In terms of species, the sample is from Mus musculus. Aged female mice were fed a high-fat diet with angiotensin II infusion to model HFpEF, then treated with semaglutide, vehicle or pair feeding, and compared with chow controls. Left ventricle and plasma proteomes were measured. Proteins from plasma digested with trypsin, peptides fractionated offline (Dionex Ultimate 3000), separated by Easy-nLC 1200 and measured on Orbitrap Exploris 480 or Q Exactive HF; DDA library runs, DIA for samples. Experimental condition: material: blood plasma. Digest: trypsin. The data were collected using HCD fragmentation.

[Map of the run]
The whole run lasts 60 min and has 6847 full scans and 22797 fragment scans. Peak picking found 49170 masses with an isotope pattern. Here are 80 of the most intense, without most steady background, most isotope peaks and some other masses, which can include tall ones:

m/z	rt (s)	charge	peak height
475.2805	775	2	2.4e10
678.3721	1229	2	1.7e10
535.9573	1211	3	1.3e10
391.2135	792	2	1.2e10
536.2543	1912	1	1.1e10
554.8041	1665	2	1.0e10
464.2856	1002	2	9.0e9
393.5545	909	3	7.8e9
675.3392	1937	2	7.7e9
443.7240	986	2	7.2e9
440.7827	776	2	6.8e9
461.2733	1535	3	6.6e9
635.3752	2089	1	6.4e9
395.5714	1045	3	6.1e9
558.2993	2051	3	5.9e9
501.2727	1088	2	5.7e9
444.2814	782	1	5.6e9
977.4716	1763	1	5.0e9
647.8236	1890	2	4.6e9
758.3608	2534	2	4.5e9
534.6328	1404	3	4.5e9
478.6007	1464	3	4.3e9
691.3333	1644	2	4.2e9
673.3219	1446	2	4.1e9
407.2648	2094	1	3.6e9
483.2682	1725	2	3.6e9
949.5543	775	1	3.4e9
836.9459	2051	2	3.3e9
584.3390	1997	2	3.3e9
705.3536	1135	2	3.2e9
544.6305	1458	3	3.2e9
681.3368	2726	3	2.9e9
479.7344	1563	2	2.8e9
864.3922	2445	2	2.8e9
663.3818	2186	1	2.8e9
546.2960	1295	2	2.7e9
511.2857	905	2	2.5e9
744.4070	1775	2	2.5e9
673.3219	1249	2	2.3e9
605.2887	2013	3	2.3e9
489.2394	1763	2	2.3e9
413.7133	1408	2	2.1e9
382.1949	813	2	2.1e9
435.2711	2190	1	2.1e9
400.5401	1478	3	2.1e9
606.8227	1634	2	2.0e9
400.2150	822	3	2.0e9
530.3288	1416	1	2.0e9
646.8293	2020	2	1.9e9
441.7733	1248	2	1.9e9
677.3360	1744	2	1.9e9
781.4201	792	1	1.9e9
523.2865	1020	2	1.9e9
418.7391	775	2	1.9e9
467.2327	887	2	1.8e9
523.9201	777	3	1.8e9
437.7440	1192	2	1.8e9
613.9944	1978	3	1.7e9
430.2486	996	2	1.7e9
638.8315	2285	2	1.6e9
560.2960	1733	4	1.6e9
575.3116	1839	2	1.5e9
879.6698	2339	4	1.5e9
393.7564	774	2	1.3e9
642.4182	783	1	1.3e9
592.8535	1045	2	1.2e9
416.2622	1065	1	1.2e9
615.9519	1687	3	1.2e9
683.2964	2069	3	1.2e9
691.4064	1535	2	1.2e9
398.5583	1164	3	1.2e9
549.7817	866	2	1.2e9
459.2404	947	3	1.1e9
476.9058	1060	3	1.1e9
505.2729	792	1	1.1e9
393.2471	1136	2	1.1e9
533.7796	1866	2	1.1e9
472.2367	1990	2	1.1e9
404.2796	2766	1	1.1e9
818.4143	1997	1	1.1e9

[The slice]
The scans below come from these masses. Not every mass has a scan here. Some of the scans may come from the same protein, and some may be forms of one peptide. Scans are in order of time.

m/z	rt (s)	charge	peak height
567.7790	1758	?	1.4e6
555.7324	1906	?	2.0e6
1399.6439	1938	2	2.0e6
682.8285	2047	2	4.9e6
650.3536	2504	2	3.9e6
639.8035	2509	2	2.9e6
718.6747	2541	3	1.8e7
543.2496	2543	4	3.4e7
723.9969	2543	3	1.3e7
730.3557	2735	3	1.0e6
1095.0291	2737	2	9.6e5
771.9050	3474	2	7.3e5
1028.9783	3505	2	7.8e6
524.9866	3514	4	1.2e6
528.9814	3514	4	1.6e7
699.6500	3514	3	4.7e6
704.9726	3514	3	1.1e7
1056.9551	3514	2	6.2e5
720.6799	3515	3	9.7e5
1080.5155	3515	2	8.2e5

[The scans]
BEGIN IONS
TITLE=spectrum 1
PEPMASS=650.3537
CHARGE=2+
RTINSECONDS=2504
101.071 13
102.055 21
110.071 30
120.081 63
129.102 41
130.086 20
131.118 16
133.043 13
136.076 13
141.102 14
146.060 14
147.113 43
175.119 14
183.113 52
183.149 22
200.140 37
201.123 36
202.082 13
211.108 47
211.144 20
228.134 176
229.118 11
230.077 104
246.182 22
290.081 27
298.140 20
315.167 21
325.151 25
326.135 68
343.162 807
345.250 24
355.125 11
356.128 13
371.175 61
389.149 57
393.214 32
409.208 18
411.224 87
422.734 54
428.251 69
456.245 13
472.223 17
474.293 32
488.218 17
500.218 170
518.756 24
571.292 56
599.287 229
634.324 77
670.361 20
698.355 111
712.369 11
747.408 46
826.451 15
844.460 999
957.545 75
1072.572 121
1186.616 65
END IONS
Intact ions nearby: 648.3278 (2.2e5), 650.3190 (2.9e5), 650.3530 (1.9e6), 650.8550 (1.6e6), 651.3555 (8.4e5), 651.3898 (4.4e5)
Matched peaks: y1 147.113 | y2 246.182 | y3 345.250 | y4 474.293 | y5 634.324 | y6 747.408 | y7 844.460 | y7++ 422.734 | y8 957.545 | y9 1072.572 | y10 1186.616 | b2 228.134 | b3 343.162 | b4 456.245 | y1-H2O 129.102 | y1-NH3 130.086 | y7-H2O 826.451 | b2-NH3 211.108 | b3-H2O 325.151 | b3-NH3 326.135 | a2 200.140 | a3 315.167 | a4 428.251 | int IP-CO 183.149 | int DI-CO 201.123 | int ND-CO 202.082 | int IP 211.144 | int DI 229.118 | int ND 230.077 | int C(+57.02)E 290.081 | int PLC(+57.02) 371.175 | int C(+57.02)EV 389.149 | int C(+57.02)EVV 488.218 | int PLC(+57.02)E 500.218 | int PLC(+57.02)EV 599.287 | int PLC(+57.02)EVV 698.355 | imm E 102.055 | imm C(cam) 133.043
Putative peptide: INDIPLC(+57.02)EVVK (almost certain)
Source protein: Complement factor H (Cfh, P06909)

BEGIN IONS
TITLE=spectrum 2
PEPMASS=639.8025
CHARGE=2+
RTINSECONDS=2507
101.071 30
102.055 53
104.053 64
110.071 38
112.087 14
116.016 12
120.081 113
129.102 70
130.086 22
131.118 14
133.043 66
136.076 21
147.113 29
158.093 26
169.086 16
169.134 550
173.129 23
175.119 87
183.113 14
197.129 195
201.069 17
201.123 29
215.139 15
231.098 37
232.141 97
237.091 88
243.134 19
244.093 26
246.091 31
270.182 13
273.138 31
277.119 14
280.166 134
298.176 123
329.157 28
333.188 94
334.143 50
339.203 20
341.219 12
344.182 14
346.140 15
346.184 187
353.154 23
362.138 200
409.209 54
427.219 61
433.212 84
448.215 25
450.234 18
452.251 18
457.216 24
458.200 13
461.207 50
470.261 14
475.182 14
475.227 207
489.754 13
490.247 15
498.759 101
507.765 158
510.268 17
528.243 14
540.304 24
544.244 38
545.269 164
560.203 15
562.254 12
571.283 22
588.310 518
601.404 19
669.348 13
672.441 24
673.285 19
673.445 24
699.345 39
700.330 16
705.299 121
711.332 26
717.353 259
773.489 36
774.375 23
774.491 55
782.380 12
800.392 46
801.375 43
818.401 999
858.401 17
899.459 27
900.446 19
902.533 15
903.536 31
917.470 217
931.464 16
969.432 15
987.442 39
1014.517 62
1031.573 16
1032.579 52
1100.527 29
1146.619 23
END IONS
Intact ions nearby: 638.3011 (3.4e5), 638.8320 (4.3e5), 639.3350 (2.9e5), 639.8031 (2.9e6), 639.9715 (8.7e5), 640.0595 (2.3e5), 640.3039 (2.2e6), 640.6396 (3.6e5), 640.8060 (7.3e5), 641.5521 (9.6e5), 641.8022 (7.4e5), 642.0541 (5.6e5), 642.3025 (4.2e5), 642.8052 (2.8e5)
Matched peaks: y1 175.119 | y2 232.141 | y3 346.184 | y4 475.227 | y5 588.310 | y6 717.353 | y7 818.401 | y8 917.470 | y9 1014.517 | y9++ 507.765 | b3 362.138 | b4 461.207 | b5 562.254 | y1-NH3 158.093 | y3-NH3 329.157 | y4-H2O 457.216 | y4-NH3 458.200 | y5-NH3 571.283 | y6-H2O 699.345 | y6-NH3 700.330 | y7-H2O 800.392 | y7-NH3 801.375 | y8-H2O 899.459 | y8-NH3 900.446 | y8-H2O++ 450.234 | y9-H2O++ 498.759 | b5-H2O 544.244 | b6-H2O 673.285 | a2 237.091 | a3 334.143 | a4 433.212 | int PV-CO 169.134 | int VT-CO 173.129 | int VT-H2O 183.113 | int PV 197.129 | int VT 201.123 | int EL-CO 215.139 | int TE 231.098 | int EL 243.134 | int EN 244.093 | int PVT-H2O 280.166 | int PVT 298.176 | int TEL 344.182 | int PVTE 427.219 | int PVTEL 540.304 | int PVTELE 669.348 | imm E 102.055 | imm R-NH3 112.087
Putative peptide: C(+47.98)LPVTELENGR (highly likely)
Source protein: Complement factor H (Cfh, P06909)

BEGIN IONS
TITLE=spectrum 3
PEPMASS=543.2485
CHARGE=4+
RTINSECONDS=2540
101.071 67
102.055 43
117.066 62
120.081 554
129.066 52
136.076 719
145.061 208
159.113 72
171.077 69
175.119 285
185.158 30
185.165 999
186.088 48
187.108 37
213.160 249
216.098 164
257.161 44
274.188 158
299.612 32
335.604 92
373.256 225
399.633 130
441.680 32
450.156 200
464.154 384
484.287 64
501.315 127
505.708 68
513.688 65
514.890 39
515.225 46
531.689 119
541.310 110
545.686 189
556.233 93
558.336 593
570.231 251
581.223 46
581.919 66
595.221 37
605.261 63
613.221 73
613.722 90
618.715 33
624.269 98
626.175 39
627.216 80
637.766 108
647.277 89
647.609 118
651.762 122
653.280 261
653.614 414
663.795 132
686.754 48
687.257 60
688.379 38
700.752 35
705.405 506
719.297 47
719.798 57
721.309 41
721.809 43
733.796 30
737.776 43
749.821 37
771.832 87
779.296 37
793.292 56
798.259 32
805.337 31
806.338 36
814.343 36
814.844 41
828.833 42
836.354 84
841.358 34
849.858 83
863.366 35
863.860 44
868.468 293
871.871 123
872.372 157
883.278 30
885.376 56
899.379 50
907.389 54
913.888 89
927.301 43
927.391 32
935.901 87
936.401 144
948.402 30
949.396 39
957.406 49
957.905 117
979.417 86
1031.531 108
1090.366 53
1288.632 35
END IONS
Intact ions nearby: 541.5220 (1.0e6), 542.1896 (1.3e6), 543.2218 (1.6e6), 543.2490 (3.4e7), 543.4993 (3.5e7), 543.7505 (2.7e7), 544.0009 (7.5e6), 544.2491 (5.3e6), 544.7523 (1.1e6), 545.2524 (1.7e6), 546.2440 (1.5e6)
Matched peaks: y1 175.119 | y2 274.188 | y3 373.256 | y4 501.315 | y5 558.336 | y6 705.405 | y7 868.468 | y8 1031.531 | y10 1288.632 | y11++ 721.309 | y12++ 771.832 | y13++ 836.354 | y14++ 871.871 | y15++ 907.389 | y16++ 935.901 | y17++ 979.417 | b2 213.160 | y2-NH3 257.161 | y4-NH3 484.287 | y5-NH3 541.310 | y6-NH3 688.379 | y16-NH3++ 927.391 | a2 185.165 | int SG-CO 117.066 | int GA 129.066 | int SG 145.061 | int VS-CO 159.113 | int GQ 186.088 | int VS 187.108 | int SGA 216.098 | imm Q 101.071 | imm E 102.055 | imm F 120.081 | imm Y 136.076 | y11++ 13C 721.809 | y14++ 13C 872.372 | y16++ 13C 936.401
Putative peptide: IVSGAAETDQEYYFGQVVR with a calcium ion in place of two protons (+37.947 Da) (unlocalised) (highly likely)
Source protein: Complement factor H (Cfh, P06909)

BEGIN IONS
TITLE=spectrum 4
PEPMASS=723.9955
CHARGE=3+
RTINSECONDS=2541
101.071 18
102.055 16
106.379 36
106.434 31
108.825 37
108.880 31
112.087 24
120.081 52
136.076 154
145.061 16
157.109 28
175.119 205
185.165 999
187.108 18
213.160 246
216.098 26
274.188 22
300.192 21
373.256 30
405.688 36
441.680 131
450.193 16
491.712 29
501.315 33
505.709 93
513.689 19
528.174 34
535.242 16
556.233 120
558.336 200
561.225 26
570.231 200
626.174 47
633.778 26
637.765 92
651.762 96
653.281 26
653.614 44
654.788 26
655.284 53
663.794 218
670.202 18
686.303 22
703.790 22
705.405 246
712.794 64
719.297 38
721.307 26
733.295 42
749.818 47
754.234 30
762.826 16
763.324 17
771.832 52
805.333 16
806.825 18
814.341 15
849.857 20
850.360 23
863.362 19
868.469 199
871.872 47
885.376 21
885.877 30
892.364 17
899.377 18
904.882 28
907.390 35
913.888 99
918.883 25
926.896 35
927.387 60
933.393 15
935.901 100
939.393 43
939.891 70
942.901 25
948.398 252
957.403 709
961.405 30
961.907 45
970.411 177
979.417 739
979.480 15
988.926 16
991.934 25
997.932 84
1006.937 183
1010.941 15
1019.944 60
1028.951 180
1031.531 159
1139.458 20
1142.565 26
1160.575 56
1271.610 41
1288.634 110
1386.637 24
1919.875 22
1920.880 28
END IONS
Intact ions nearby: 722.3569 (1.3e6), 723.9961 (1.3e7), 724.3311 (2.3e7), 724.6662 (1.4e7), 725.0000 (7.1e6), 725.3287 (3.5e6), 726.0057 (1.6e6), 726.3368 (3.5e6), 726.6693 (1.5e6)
Same neutral mass as scan 3, at another charge and at about the same time. Shared peaks include that scan's y8, y10, y11++, y12++, y14++, y15++, y16++ and y17++.
Matched peaks: y1 175.119 | y2 274.188 | y3 373.256 | y4 501.315 | y5 558.336 | y6 705.405 | y7 868.469 | y8 1031.531 | y9 1160.575 | y10 1288.634 | y11++ 721.307 | y12++ 771.832 | y14++ 871.872 | y15++ 907.390 | y16++ 935.901 | y17++ 979.417 | y17+++ 653.281 | y18++ 1028.951 | y18+++ 686.303 | b2 213.160 | b3 300.192 | b11 1139.458 | y1-H2O 157.109 | y9-H2O 1142.565 | y10-NH3 1271.610 | y11-NH3++ 712.794 | y12-H2O++ 762.826 | y12-NH3++ 763.324 | y14-NH3++ 863.362 | y16-H2O++ 926.896 | y16-NH3++ 927.387 | y17-H2O++ 970.411 | y18-H2O++ 1019.944 | a2 185.165 | int SG 145.061 | int VS 187.108 | int SGA 216.098 | imm Q 101.071 | imm E 102.055 | imm R-NH3 112.087 | imm F 120.081 | imm Y 136.076 | y17+++ 13C 653.614
Putative peptide: IVSGAAETDQEYYFGQVVR with a calcium ion in place of two protons (+37.947 Da) (unlocalised) (highly likely)
Source protein: Complement factor H (Cfh, P06909)

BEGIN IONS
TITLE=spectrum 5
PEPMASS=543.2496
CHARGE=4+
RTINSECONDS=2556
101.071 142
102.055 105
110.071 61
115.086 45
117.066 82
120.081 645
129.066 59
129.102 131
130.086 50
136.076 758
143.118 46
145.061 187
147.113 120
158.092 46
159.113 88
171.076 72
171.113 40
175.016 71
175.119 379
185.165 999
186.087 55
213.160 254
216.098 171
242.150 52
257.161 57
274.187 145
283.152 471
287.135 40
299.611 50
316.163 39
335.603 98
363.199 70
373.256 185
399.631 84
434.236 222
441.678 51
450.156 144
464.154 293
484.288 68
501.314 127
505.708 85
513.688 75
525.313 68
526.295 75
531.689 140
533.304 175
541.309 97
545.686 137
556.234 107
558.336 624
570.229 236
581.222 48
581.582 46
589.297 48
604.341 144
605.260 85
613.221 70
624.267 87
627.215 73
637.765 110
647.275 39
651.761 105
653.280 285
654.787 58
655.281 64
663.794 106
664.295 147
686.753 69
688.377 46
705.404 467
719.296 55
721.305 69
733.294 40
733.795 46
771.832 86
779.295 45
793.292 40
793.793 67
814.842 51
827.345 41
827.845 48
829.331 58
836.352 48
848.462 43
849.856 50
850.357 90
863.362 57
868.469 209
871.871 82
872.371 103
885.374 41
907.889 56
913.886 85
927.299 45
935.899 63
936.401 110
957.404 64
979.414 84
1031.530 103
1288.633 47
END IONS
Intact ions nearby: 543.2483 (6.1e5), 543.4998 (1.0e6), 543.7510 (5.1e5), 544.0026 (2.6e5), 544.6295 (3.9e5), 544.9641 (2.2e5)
Same precursor as scan 3 and at about the same time. Shared peaks include scan 3's y8, y10, y11++, y12++, y13++, y14++, y16++ and y17++.
Matched peaks: y1 175.119 | y2 274.187 | y3 373.256 | y4 501.314 | y5 558.336 | y6 705.404 | y7 868.469 | y8 1031.530 | y10 1288.633 | y11++ 721.305 | y12++ 771.832 | y13++ 836.352 | y14++ 871.871 | y16++ 935.899 | y17++ 979.414 | b2 213.160 | y1-NH3 158.092 | y2-NH3 257.161 | y4-NH3 484.288 | y5-NH3 541.309 | y6-NH3 688.377 | y13-H2O++ 827.345 | y13-NH3++ 827.845 | y14-NH3++ 863.362 | a2 185.165 | int SG-CO 117.066 | int GA 129.066 | int SG 145.061 | int GQ 186.087 | int SGA 216.098 | int SGAA 287.135 | imm Q 101.071 | imm E 102.055 | imm F 120.081 | imm Y 136.076 | y14++ 13C 872.371 | y16++ 13C 936.401
Putative peptide: IVSGAAETDQEYYFGQVVR and a calcium ion in place of two protons (+37.947 Da), position not fixed by the fragments (highly likely)
Source protein: Complement factor H (Cfh, P06909)

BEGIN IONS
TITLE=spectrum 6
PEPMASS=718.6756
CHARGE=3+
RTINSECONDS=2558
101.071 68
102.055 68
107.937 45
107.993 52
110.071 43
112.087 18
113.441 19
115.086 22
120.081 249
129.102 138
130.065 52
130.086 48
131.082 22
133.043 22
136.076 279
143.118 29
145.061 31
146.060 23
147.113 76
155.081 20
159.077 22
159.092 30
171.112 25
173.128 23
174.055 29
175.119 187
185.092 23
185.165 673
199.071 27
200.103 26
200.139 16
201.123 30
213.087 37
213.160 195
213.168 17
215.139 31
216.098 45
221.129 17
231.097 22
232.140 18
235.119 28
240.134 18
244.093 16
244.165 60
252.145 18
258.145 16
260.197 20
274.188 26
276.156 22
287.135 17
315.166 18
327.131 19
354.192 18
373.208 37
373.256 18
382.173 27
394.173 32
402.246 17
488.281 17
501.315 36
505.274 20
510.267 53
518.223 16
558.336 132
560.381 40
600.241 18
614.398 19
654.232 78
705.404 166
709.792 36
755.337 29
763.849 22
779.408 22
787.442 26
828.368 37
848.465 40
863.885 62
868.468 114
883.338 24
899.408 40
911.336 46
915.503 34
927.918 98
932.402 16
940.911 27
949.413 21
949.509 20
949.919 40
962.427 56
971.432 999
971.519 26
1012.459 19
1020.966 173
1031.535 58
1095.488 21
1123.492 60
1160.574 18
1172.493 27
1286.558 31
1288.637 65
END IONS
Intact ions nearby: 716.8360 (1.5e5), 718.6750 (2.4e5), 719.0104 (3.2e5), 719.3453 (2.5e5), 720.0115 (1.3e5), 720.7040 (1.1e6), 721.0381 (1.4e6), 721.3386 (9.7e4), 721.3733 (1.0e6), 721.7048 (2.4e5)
Against scan 4, this peptide measures about 15.96 Da lighter. Shared peaks include scan 4's y3, y4, y5, y6, y7, y8, y9 and y10. Shifted by that mass, divided by the ion's charge: scan 4's b11 to 1123.492, y12++ to 763.849, y14++ to 863.885, y15++ to 899.408, y16++ to 927.918.
Matched peaks: y1 175.119 | y2 274.188 | y3 373.256 | y4 501.315 | y5 558.336 | y6 705.404 | y7 868.468 | y8 1031.535 | y9 1160.574 | y10 1288.637 | y12++ 763.849 | y13++ 828.368 | y14++ 863.885 | y15++ 899.408 | y16++ 927.918 | y17++ 971.432 | y18++ 1020.966 | b2 213.160 | b11 1123.492 | b12 1286.558 | y12-NH3++ 755.337 | y17-H2O++ 962.427 | y18-NH3++ 1012.459 | a2 185.165 | a11 1095.488 | int SG 145.061 | int GAA 200.103 | int ET-H2O 213.087 | int SGA 216.098 | int ET 231.097 | int SGAA 287.135 | int VSGA 315.166 | imm Q 101.071 | imm E 102.055 | imm R-NH3 112.087 | imm F 120.081 | imm Y 136.076
Putative peptide: IVSGAAETDQEYYFGQVVR, carrying a sodium ion in place of a proton (+21.982 Da) at an undetermined site (highly likely)
Source protein: Complement factor H (Cfh, P06909)

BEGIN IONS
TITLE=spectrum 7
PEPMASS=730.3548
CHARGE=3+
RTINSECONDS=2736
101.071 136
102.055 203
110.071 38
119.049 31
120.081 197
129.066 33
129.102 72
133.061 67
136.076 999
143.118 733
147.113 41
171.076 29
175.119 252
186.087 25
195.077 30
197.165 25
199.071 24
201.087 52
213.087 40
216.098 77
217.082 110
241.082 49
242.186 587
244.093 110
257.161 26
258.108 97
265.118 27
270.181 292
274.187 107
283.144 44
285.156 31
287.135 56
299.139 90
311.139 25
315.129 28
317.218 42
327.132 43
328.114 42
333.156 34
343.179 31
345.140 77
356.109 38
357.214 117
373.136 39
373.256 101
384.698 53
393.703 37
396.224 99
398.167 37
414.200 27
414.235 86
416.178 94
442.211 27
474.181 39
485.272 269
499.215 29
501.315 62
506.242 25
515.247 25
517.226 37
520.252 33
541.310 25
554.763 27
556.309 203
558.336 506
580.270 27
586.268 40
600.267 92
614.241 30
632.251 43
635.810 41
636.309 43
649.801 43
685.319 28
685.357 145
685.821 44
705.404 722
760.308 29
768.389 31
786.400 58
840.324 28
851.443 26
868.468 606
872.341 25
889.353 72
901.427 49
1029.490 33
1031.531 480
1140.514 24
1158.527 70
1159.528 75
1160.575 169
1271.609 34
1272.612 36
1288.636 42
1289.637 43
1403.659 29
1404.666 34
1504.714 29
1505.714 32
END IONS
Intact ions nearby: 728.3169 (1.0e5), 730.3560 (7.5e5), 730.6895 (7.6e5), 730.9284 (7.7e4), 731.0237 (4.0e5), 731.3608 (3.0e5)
Against scan 5, the neutral mass is about 19.07 Da heavier. The peaks in common include scan 5's y2, y3, y4, y5, y6, y7, y8 and y10.
Matched peaks: y1 175.119 | y2 274.187 | y3 373.256 | y4 501.315 | y5 558.336 | y6 705.404 | y7 868.468 | y8 1031.531 | y9 1160.575 | y10 1288.636 | y11 1403.659 | y12 1504.714 | b2 270.181 | b3 357.214 | b4 414.235 | b5 485.272 | b6 556.309 | b7 685.357 | b8 786.400 | b9 901.427 | b10 1029.490 | b11 1158.527 | y2-NH3 257.161 | y5-NH3 541.310 | y7-NH3 851.443 | y10-NH3 1271.609 | y10-H2O++ 635.810 | y10-NH3++ 636.309 | b4-H2O 396.224 | b8-H2O 768.389 | b11-H2O 1140.514 | a1 143.118 | a2 242.186 | int GA 129.066 | int GQ 186.087 | int TD-H2O 199.071 | int AE 201.087 | int SGA 216.098 | int TD 217.082 | int DQ 244.093 | int QE 258.108 | int YF-CO 283.144 | int GQV 285.156 | int SGAA 287.135 | int YY-CO 299.139 | int YF 311.139 | int YY 327.132 | int FGQ 333.156 | int TDQ 345.140 | int DQE 373.136 | int ETDQ 474.181 | imm Q 101.071 | imm E 102.055 | imm F 120.081 | imm Y 136.076 | b11 13C 1159.528 | y10-NH3 13C 1272.612 | y10 13C 1289.637 | y11 13C 1404.666 | y12 13C 1505.714
Putative peptide: (+57.02)-IVSGAAETDQEYYFGQVVR (more likely than not)
Source protein: Complement factor H (Cfh, P06909), if the peptide is right

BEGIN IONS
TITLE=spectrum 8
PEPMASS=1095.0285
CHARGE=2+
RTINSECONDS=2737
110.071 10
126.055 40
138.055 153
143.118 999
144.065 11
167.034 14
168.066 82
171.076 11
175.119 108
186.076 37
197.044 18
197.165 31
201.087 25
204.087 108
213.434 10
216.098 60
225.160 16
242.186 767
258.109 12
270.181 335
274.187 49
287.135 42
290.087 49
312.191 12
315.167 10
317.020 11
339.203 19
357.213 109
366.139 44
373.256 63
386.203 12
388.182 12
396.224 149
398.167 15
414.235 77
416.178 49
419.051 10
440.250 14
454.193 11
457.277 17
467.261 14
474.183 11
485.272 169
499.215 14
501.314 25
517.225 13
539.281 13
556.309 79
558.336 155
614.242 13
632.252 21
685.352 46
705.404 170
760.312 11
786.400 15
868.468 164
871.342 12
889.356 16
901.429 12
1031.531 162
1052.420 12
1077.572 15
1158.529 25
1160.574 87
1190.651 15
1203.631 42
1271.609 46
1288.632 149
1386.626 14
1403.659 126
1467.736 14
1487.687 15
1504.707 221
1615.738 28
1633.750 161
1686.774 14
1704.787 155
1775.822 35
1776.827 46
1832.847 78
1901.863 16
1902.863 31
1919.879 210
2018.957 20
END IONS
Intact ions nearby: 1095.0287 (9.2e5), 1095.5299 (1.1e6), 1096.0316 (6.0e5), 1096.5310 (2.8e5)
Compared with scan 5, the neutral mass is about 19.07 Da heavier. Recurring here: that scan's y2, y3, y4, y5, y6, y7, y8 and y10.
Matched peaks: y1 175.119 | y2 274.187 | y3 373.256 | y4 501.314 | y5 558.336 | y6 705.404 | y7 868.468 | y8 1031.531 | y9 1160.574 | y10 1288.632 | y11 1403.659 | y12 1504.707 | y13 1633.750 | y14 1704.787 | y15 1775.822 | y16 1832.847 | y17 1919.879 | y18 2018.957 | b2 270.181 | b3 357.213 | b4 414.235 | b5 485.272 | b6 556.309 | b7 685.352 | b8 786.400 | b9 901.429 | b11 1158.529 | y10-NH3 1271.609 | y11-NH3 1386.626 | y12-NH3 1487.687 | y13-H2O 1615.738 | y14-H2O 1686.774 | y17-H2O 1901.863 | y17-NH3 1902.863 | b3-H2O 339.203 | b4-H2O 396.224 | b5-H2O 467.261 | a1 143.118 | a2 242.186 | a5 457.277 | int AE 201.087 | int SGA 216.098 | int QE 258.109 | int SGAA 287.135 | int VSGA 315.167 | int ETDQ 474.183 | y15 13C 1776.827
Putative peptide: (+57.02)-IVSGAAETDQEYYFGQVVR (about even)
Source protein: Complement factor H (Cfh, P06909), if the peptide is right

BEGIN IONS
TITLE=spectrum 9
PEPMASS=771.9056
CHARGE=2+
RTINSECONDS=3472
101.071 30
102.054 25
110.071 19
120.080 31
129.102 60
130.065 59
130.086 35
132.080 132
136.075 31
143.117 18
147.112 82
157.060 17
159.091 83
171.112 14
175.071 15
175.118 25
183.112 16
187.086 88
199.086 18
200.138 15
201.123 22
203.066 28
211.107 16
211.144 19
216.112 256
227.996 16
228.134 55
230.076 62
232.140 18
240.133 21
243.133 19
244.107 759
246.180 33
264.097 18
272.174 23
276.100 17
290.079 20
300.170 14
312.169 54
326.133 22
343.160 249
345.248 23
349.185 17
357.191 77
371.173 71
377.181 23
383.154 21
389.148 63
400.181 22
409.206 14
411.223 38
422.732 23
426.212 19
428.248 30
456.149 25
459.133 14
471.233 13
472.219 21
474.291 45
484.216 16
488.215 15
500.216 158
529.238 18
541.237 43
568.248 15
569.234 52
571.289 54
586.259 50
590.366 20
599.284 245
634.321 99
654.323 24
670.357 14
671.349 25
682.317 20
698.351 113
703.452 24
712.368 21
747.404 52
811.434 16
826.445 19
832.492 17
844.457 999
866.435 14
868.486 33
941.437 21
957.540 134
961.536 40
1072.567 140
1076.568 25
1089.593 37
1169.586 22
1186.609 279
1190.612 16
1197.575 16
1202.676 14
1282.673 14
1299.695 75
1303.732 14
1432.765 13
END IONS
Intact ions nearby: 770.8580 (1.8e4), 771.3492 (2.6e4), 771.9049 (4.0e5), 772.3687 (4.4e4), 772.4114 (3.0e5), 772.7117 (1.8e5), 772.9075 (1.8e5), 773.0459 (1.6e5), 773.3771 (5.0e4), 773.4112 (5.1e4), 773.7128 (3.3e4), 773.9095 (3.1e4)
Compared with scan 1, the neutral mass is about 243.10 Da heavier. Recurring here: scan 1's y4, y5, y6, y7, y7++, y8, y9 and y10. Shifted by that mass: scan 1's b2 to 471.233 (b4 here), b3 to 586.259 (b5 here).
Matched peaks: y1 147.112 | y2 246.180 | y3 345.248 | y4 474.291 | y5 634.321 | y6 747.404 | y7 844.457 | y7++ 422.732 | y8 957.540 | y9 1072.567 | y10 1186.609 | y11 1299.695 | b2 244.107 | b3 357.191 | b4 471.233 | b5 586.259 | y1-H2O 129.102 | y1-NH3 130.086 | y7-H2O 826.445 | y10-NH3 1169.586 | y11-NH3 1282.673 | b5-H2O 568.248 | b5-NH3 569.234 | b6-NH3 682.317 | a2 216.112 | int IN-CO 200.138 | int IP 211.144 | int IN 228.134 | int ND 230.076 | int WI-CO 272.174 | int C(+57.02)E 290.079 | int WI 300.170 | int IND 343.160 | int PLC(+57.02) 371.173 | int C(+57.02)EV 389.148 | int C(+57.02)EVV 488.215 | int PLC(+57.02)E 500.216 | int WIND 529.238 | int PLC(+57.02)EV 599.284 | int PLC(+57.02)EVV 698.351 | imm E 102.054 | imm W 159.091
Putative peptide: GWINDIPLC(+57.02)EVVK (almost certain)
Source protein: Complement factor H (Cfh, P06909)

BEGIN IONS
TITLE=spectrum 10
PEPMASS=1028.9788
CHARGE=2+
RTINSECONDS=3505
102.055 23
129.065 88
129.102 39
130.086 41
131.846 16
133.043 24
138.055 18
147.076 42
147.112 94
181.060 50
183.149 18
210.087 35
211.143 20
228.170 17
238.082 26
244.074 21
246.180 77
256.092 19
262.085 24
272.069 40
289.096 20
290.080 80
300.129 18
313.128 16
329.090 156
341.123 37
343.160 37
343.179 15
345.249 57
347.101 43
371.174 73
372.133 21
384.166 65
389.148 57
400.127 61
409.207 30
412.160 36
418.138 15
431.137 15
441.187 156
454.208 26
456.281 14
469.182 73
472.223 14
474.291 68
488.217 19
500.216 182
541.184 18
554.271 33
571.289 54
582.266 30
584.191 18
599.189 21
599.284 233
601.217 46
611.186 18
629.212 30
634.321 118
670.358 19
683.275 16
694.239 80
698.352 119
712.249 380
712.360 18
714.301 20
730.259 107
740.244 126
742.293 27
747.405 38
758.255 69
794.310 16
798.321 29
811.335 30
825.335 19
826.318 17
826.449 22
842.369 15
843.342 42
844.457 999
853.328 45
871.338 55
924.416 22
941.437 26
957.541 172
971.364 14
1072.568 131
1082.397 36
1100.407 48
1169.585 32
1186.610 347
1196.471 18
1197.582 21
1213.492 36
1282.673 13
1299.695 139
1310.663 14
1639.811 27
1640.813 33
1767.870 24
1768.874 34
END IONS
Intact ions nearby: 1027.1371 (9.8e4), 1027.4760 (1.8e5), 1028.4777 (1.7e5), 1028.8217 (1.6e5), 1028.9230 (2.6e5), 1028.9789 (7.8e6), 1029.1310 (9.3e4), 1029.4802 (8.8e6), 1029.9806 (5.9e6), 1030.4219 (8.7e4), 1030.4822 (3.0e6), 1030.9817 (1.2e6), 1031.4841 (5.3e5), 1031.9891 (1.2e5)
Compared with scan 9, this peptide measures about 514.15 Da heavier. Shared peaks include that scan's y4, y5, y6, y7, y8, y9, y10 and y11. Moved by the same mass: scan 9's b2 to 758.255 (b7 here), b3 to 871.338 (b8 here), b5 to 1100.407 (b10 here).
Matched peaks: y1 147.112 | y2 246.180 | y3 345.249 | y4 474.291 | y5 634.321 | y6 747.405 | y7 844.457 | y8 957.541 | y9 1072.568 | y10 1186.610 | y11 1299.695 | y14 1639.811 | y16 1767.870 | b2 290.080 | b3 347.101 | b4 418.138 | b7 758.255 | b8 871.338 | b10 1100.407 | b11 1213.492 | y1-H2O 129.102 | y1-NH3 130.086 | y2-H2O 228.170 | y4-H2O 456.281 | y7-H2O 826.449 | y10-NH3 1169.585 | y11-NH3 1282.673 | b2-H2O 272.069 | b3-H2O 329.090 | b4-H2O 400.127 | b7-H2O 740.244 | b8-H2O 853.328 | b10-H2O 1082.397 | b11-NH3 1196.471 | a1 102.055 | a2 262.085 | a7 730.259 | a8 843.342 | int GA 129.065 | int IP-CO 183.149 | int IP 211.143 | int C(+57.02)GA 289.096 | int D(-18.01)GW 341.123 | int IND 343.160 | int PLC(+57.02) 371.174 | int C(+57.02)EV 389.148 | int AD(-18.01)GW 412.160 | int D(-18.01)GWI 454.208 | int C(+57.02)EVV 488.217 | int PLC(+57.02)E 500.216 | int PLC(+57.02)EV 599.284 | int PLC(+57.02)EVV 698.352 | imm C(cam) 133.043 | y14 13C 1640.813 | y16 13C 1768.874
Putative peptide: EC(+57.02)GAD(-18.01)GWINDIPLC(+57.02)EVVK (highly likely)
Source protein: Complement factor H (Cfh, P06909)

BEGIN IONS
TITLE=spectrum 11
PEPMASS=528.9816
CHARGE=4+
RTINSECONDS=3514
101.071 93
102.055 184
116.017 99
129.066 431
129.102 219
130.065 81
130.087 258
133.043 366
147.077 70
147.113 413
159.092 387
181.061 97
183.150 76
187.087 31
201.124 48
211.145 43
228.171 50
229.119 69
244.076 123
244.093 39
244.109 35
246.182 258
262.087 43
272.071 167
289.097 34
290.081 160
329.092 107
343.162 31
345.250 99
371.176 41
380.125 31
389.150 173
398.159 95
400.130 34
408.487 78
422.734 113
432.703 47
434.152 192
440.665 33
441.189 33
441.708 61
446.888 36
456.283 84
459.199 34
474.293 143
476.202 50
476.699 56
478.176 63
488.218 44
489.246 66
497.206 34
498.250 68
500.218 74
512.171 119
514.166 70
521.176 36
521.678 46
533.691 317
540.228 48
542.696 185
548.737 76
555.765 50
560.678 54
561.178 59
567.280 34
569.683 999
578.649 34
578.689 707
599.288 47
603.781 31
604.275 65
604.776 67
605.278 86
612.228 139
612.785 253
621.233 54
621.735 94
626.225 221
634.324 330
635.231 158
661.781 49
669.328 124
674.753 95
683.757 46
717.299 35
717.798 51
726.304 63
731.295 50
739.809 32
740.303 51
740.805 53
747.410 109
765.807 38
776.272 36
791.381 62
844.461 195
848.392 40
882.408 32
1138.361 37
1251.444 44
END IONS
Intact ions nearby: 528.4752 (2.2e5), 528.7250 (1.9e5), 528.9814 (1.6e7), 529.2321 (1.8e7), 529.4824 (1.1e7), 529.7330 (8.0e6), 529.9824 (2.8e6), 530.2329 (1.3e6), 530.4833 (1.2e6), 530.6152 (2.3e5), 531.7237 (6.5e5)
Relative to scan 10, this peptide measures about 55.95 Da heavier. Shared peaks include scan 10's b2, y1, y2, y3, y4, y5, y6 and y7.
Matched peaks: y1 147.113 | y2 246.182 | y3 345.250 | y4 474.293 | y5 634.324 | y6 747.410 | y7 844.461 | y7++ 422.734 | y9++ 555.765 | y10++ 612.785 | y11++ 669.328 | y14++ 848.392 | b2 290.081 | b7 776.272 | y1-H2O 129.102 | y1-NH3 130.087 | y2-H2O 228.171 | y4-H2O 456.283 | y10-H2O++ 603.781 | y10-NH3++ 604.275 | b2-H2O 272.071 | b3-H2O 329.092 | b4-H2O 400.130 | b10-H2O 1138.361 | b11-H2O 1251.444 | a1 102.055 | a2 262.087 | int GAD 244.093 | int C(+57.02)GA 289.097 | int PLC(+57.02) 371.176 | int C(+57.02)EV 389.150 | int C(+57.02)EVV 488.218 | int PLC(+57.02)E 500.218 | int PLC(+57.02)EV 599.288 | imm C(cam) 133.043 | imm W 159.092 | y10-NH3++ 13C 604.776 | y10-NH3++ 13C2 605.278
Putative peptide: EC(+57.02)GADGWINDIPLC(+57.02)EVVK and a calcium ion in place of two protons (+37.947 Da), position not fixed by the fragments (highly likely)
Source protein: Complement factor H (Cfh, P06909)

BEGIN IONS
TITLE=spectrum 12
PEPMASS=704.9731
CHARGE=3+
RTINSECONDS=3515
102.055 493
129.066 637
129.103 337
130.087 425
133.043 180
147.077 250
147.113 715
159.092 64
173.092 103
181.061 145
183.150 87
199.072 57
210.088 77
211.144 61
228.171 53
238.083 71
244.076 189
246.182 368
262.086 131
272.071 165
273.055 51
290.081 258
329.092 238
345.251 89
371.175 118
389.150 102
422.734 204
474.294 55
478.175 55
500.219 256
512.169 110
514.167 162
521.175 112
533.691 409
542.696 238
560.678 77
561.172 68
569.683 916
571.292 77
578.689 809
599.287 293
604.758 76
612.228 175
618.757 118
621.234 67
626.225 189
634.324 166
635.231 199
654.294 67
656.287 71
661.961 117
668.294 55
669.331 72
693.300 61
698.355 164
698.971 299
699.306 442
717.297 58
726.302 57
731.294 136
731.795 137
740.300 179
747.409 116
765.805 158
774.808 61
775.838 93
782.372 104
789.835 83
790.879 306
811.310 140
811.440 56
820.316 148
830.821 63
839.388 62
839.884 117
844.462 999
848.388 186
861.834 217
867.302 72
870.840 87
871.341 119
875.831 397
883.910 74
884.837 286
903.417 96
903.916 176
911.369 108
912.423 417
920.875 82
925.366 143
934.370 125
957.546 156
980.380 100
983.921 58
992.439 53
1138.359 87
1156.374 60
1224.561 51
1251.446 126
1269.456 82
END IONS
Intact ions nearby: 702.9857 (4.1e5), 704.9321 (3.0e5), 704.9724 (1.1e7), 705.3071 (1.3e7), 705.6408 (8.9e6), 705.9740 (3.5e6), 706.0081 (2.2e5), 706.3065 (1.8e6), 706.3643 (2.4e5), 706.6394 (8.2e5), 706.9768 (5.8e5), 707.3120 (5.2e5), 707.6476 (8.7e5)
Same neutral mass as scan 11, in a different charge state and at about the same time. The peaks in common include scan 11's y3, y4, y5, y6, y7, y7++, y11++ and y14++.
Matched peaks: y1 147.113 | y2 246.182 | y3 345.251 | y4 474.294 | y5 634.324 | y6 747.409 | y7 844.462 | y7++ 422.734 | y8 957.546 | y10 1224.561 | y11++ 669.331 | y13++ 790.879 | y14++ 848.388 | y15++ 883.910 | y16++ 912.423 | y17++ 992.439 | y17+++ 661.961 | b2 290.081 | b10 1156.374 | b11 1269.456 | y1-H2O 129.103 | y1-NH3 130.087 | y2-H2O 228.171 | y13-NH3++ 782.372 | y14-H2O++ 839.388 | y14-NH3++ 839.884 | y16-H2O++ 903.417 | y16-NH3++ 903.916 | y17-NH3++ 983.921 | b2-H2O 272.071 | b3-H2O 329.092 | b8-H2O 871.341 | b10-H2O 1138.359 | b11-H2O 1251.446 | a1 102.055 | a2 262.086 | prec-H2O+++ 698.971 | prec-NH3+++ 699.306 | int GA 129.066 | int IP-CO 183.150 | int IP 211.144 | int PLC(+57.02) 371.175 | int C(+57.02)EV 389.150 | int PLC(+57.02)E 500.219 | int PLC(+57.02)EV 599.287 | int PLC(+57.02)EVV 698.355 | imm C(cam) 133.043 | imm W 159.092
Putative peptide: EC(+57.02)GADGWINDIPLC(+57.02)EVVK + a calcium ion in place of two protons (+37.947 Da) (site open) (highly likely)
Source protein: Complement factor H (Cfh, P06909)

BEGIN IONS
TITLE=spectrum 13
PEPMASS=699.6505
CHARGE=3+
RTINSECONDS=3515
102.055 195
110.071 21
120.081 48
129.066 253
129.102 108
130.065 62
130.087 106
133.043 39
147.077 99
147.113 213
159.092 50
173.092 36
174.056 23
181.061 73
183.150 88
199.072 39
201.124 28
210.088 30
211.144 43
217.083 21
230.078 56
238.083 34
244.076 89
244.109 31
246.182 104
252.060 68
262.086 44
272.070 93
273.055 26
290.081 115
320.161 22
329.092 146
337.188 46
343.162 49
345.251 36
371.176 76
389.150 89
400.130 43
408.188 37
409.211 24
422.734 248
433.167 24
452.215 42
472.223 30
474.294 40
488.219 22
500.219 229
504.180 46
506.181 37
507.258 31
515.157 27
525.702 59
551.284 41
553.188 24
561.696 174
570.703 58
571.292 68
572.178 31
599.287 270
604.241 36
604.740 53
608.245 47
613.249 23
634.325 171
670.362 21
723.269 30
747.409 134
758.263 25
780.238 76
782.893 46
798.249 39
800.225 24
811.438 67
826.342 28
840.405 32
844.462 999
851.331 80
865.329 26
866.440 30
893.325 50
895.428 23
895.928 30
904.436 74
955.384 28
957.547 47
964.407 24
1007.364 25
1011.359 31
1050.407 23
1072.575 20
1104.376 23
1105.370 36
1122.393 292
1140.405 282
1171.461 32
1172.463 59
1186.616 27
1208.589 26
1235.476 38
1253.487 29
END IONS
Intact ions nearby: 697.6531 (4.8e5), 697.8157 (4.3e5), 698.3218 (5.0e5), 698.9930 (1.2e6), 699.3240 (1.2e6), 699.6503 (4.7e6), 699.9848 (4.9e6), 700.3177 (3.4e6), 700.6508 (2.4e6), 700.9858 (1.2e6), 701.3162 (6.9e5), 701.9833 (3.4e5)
Relative to scan 11, the neutral mass is about 15.97 Da lighter. The peaks in common include scan 11's y1, y2, y3, y4, y5, y6, y7 and y7++. Shifted by that mass, divided by the ion's charge: scan 11's y14++ to 840.405.
Matched peaks: y1 147.113 | y2 246.182 | y3 345.251 | y4 474.294 | y5 634.325 | y6 747.409 | y7 844.462 | y7++ 422.734 | y8 957.547 | y9 1072.575 | y10 1186.616 | y14++ 840.405 | y16++ 904.436 | b2 290.081 | b7 798.249 | b10 1140.405 | b11 1253.487 | y1-H2O 129.102 | y1-NH3 130.087 | y16-H2O++ 895.428 | y16-NH3++ 895.928 | b2-H2O 272.070 | b3-H2O 329.092 | b4-H2O 400.130 | b7-H2O 780.238 | b8-H2O 893.325 | b9-H2O 1007.364 | b10-H2O 1122.393 | b11-H2O 1235.476 | a1 102.055 | a2 262.086 | int GA 129.066 | int IP-CO 183.150 | int IP 211.144 | int ND 230.078 | int GW 244.109 | int IND 343.162 | int PLC(+57.02) 371.176 | int C(+57.02)EV 389.150 | int C(+57.02)EVV 488.219 | int PLC(+57.02)E 500.219 | int PLC(+57.02)EV 599.287 | imm C(cam) 133.043 | imm W 159.092
Putative peptide: EC(+57.02)GADGWINDIPLC(+57.02)EVVK with a sodium ion in place of a proton (+21.982 Da) (unlocalised) (highly likely)
Source protein: Complement factor H (Cfh, P06909)

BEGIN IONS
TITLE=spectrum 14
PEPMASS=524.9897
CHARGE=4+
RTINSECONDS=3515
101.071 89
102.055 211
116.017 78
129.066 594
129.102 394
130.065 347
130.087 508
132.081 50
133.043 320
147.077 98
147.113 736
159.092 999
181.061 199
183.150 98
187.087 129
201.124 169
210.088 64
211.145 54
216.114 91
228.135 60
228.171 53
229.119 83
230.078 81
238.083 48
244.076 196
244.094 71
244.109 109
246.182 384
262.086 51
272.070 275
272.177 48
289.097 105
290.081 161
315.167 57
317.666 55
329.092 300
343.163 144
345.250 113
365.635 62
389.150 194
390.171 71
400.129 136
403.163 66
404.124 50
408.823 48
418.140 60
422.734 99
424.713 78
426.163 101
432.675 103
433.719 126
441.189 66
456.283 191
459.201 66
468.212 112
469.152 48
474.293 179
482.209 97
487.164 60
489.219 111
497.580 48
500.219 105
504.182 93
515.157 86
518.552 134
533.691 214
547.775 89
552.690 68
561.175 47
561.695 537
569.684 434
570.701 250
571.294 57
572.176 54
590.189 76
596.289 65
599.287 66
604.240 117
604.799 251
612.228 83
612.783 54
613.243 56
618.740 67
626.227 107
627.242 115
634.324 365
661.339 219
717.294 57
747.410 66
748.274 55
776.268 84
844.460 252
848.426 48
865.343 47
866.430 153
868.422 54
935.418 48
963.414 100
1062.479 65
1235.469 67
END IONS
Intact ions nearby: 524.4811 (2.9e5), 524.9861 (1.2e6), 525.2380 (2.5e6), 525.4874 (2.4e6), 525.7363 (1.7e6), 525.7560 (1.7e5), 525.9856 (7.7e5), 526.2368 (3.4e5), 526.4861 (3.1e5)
Same neutral mass as scan 13, at another charge and at about the same time. A modification may sit on another residue here, which would move the fragments between the two sites. The peaks in common include scan 13's y1, y2, y3, y4, y5, y6, y7 and y7++.
Matched peaks: y1 147.113 | y2 246.182 | y3 345.250 | y4 474.293 | y5 634.324 | y5++ 317.666 | y6 747.410 | y7 844.460 | y7++ 422.734 | y9++ 547.775 | y10++ 604.799 | y11++ 661.339 | b2 290.081 | b4 418.140 | b6 590.189 | b7 776.268 | y1-H2O 129.102 | y1-NH3 130.087 | y2-H2O 228.171 | y4-H2O 456.283 | y10-NH3++ 596.289 | b2-H2O 272.070 | b3-H2O 329.092 | b4-H2O 400.129 | b5-H2O 515.157 | b6-H2O 572.176 | b11-H2O 1235.469 | a1 102.055 | a2 262.086 | a7 748.274 | int GA-CO 101.071 | int GA 129.066 | int IP-CO 183.150 | int EV-CO 201.124 | int IP 211.145 | int GW-CO 216.114 | int IN 228.135 | int EV 229.119 | int GAD 244.094 | int GW 244.109 | int C(+57.02)GA 289.097 | int C(+57.02)EV 389.150 | int LC(+57.02)E 403.163 | int C(+57.02)GAD 404.124 | int PLC(+57.02)E 500.219 | int PLC(+57.02)EV 599.287 | imm C(cam) 133.043 | imm W 159.092
Putative peptide: EC(+57.02)GADGWINDIPLC(+57.02)EVVK plus a sodium ion in place of a proton (+21.982 Da), site not determined (highly likely)
Source protein: Complement factor H (Cfh, P06909)

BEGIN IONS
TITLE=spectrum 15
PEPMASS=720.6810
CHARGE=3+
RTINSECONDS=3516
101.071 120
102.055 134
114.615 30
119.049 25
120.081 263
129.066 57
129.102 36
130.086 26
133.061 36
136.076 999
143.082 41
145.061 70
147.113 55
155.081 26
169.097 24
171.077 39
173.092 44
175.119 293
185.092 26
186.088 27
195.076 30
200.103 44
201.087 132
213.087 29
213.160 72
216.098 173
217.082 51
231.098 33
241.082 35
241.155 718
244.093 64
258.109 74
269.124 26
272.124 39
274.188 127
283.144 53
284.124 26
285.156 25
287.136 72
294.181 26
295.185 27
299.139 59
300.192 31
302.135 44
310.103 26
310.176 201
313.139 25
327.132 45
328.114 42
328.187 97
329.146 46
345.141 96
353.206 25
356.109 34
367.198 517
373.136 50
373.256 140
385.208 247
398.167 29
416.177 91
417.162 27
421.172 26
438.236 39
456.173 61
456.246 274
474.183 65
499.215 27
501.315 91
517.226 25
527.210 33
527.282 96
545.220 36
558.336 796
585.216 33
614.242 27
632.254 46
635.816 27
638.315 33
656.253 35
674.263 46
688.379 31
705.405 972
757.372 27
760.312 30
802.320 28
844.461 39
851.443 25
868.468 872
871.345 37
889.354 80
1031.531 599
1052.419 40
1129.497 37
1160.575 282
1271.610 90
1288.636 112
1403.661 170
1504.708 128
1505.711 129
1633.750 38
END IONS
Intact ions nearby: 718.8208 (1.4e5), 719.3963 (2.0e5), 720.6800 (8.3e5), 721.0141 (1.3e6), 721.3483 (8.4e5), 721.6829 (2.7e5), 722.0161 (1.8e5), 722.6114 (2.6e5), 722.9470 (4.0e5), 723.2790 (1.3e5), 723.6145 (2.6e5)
Relative to scan 6, the neutral mass is about 6.02 Da heavier. Recurring here: that scan's y3, y4, y5, y6, y7, y8, y9 and y10. Moved by the same mass: that scan's b11 to 1129.497.
Matched peaks: y1 175.119 | y2 274.188 | y3 373.256 | y4 501.315 | y5 558.336 | y6 705.405 | y6++ 353.206 | y7 868.468 | y8 1031.531 | y9 1160.575 | y10 1288.636 | y11 1403.661 | y12 1504.708 | y13 1633.750 | b2 241.155 | b3 328.187 | b4 385.208 | b5 456.246 | b6 527.282 | b8 757.372 | b11 1129.497 | y6-NH3 688.379 | y7-NH3 851.443 | y10-NH3 1271.610 | y10-H2O++ 635.816 | b3-H2O 310.176 | b4-H2O 367.198 | b5-H2O 438.236 | b7-H2O 638.315 | a2 213.160 | a3 300.192 | int GA 129.066 | int AA 143.082 | int SG 145.061 | int AE-CO 173.092 | int GQ 186.088 | int GAA 200.103 | int AE 201.087 | int ET-H2O 213.087 | int SGA 216.098 | int TD 217.082 | int ET 231.098 | int DQ 244.093 | int QE 258.109 | int AAE 272.124 | int AET-H2O 284.124 | int GQV 285.156 | int SGAA 287.136 | int YY-CO 299.139 | int AET 302.135 | int YY 327.132 | int GAAE 329.146 | int TDQ 345.141 | int DQE 373.136 | int AETD 417.162 | int QEY 421.172 | int ETDQ 474.183 | imm Q 101.071 | imm E 102.055 | imm F 120.081 | imm Y 136.076 | y12 13C 1505.711
Putative peptide: (+27.99)-IVSGAAETDQEYYFGQVVR (more likely than not); else IVS(+27.99)GAAETDQEYYFGQVVR (less likely)
Source protein: Complement factor H (Cfh, P06909)

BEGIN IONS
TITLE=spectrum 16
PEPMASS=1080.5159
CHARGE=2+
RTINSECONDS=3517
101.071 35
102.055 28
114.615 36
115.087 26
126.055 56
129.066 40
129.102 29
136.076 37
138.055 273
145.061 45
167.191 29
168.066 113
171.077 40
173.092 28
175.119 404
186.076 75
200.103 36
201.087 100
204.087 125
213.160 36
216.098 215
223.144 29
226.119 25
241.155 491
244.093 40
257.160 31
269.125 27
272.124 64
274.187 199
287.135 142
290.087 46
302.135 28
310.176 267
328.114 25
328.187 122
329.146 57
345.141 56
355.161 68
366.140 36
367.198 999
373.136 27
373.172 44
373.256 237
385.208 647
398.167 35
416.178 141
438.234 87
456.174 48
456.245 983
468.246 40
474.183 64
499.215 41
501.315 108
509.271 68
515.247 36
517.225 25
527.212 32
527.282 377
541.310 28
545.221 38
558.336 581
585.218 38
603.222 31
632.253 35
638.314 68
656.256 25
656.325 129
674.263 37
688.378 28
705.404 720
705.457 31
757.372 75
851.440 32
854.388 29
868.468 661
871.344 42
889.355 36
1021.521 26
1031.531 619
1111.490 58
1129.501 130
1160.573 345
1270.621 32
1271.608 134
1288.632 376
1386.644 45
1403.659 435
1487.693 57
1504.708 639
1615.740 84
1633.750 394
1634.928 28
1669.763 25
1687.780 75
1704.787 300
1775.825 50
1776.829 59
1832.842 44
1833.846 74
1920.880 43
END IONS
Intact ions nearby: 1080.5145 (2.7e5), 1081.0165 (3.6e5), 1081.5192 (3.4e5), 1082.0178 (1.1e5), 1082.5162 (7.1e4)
Compared with scan 6, the neutral mass is about 6.01 Da heavier. Shared peaks include that scan's y3, y4, y5, y6, y7, y8, y9 and y10. Moved by the same mass: scan 6's b11 to 1129.501.
Matched peaks: y1 175.119 | y2 274.187 | y3 373.256 | y4 501.315 | y5 558.336 | y6 705.404 | y7 868.468 | y8 1031.531 | y9 1160.573 | y10 1288.632 | y11 1403.659 | y12 1504.708 | y13 1633.750 | y14 1704.787 | y15 1775.825 | y16 1832.842 | b2 241.155 | b3 328.187 | b4 385.208 | b5 456.245 | b6 527.282 | b7 656.325 | b8 757.372 | b11 1129.501 | y2-NH3 257.160 | y5-NH3 541.310 | y6-NH3 688.378 | y7-NH3 851.440 | y10-H2O 1270.621 | y10-NH3 1271.608 | y11-NH3 1386.644 | y12-NH3 1487.693 | y13-H2O 1615.740 | b2-H2O 223.144 | b3-H2O 310.176 | b4-H2O 367.198 | b5-H2O 438.234 | b6-H2O 509.271 | b7-H2O 638.314 | b9-H2O 854.388 | b11-H2O 1111.490 | a2 213.160 | int GA 129.066 | int SG 145.061 | int AE-CO 173.092 | int GAA 200.103 | int AE 201.087 | int SGA 216.098 | int DQ 244.093 | int AAE 272.124 | int SGAA 287.135 | int AET 302.135 | int GAAE 329.146 | int TDQ 345.141 | int DQE 373.136 | int AAET 373.172 | int EYY 456.174 | int ETDQ 474.183 | imm Q 101.071 | imm E 102.055 | imm Y 136.076 | y15 13C 1776.829 | y16 13C 1833.846
Putative peptide: (+27.99)-IVSGAAETDQEYYFGQVVR (highly likely)
Source protein: Complement factor H (Cfh, P06909)

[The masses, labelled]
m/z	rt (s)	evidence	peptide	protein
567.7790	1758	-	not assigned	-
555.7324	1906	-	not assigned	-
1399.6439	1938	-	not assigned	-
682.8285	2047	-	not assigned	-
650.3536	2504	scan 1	INDIPLC(+57.02)EVVK	Cfh
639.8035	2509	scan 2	C(+47.98)LPVTELENGR	Cfh
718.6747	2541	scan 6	IVSGAAETDQEYYFGQVVR, carrying a sodium ion in place of a proton (+21.982 Da) at an undetermined site	Cfh
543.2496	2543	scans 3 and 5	IVSGAAETDQEYYFGQVVR with a calcium ion in place of two protons (+37.947 Da) (unlocalised)	Cfh
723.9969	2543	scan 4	IVSGAAETDQEYYFGQVVR and a calcium ion in place of two protons (+37.947 Da), position not fixed by the fragments	Cfh
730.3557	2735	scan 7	(+57.02)-IVSGAAETDQEYYFGQVVR (uncertain)	Cfh, if the peptide is right
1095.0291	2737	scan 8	(+57.02)-IVSGAAETDQEYYFGQVVR (uncertain)	Cfh, if the peptide is right
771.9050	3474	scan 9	GWINDIPLC(+57.02)EVVK	Cfh
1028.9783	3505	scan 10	EC(+57.02)GAD(-18.01)GWINDIPLC(+57.02)EVVK	Cfh
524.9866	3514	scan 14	EC(+57.02)GADGWINDIPLC(+57.02)EVVK, carrying a sodium ion in place of a proton (+21.982 Da) at an undetermined site	Cfh
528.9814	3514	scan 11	EC(+57.02)GADGWINDIPLC(+57.02)EVVK with a calcium ion in place of two protons (+37.947 Da); the site is not settled	Cfh
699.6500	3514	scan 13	EC(+57.02)GADGWINDIPLC(+57.02)EVVK, carrying a sodium ion in place of a proton (+21.982 Da) at an undetermined site	Cfh
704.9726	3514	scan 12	EC(+57.02)GADGWINDIPLC(+57.02)EVVK, carrying a calcium ion in place of two protons (+37.947 Da) at an undetermined site	Cfh
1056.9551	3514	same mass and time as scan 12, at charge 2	EC(+57.02)GADGWINDIPLC(+57.02)EVVK with a calcium ion in place of two protons (+37.947 Da); the site is not settled	Cfh
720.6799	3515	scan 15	(+27.99)-IVSGAAETDQEYYFGQVVR (site uncertain)	Cfh
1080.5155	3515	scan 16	(+27.99)-IVSGAAETDQEYYFGQVVR	Cfh

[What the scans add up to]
- Scans 1, 2, 3, 4, 5, 6, 9, 10, 11, 12, 13, 14, 15 and 16: 5 peptides of Complement factor H (Cfh, P06909). These scans cover residues 128-175 of its 1234 residues. Scans 7 and 8 may belong here too.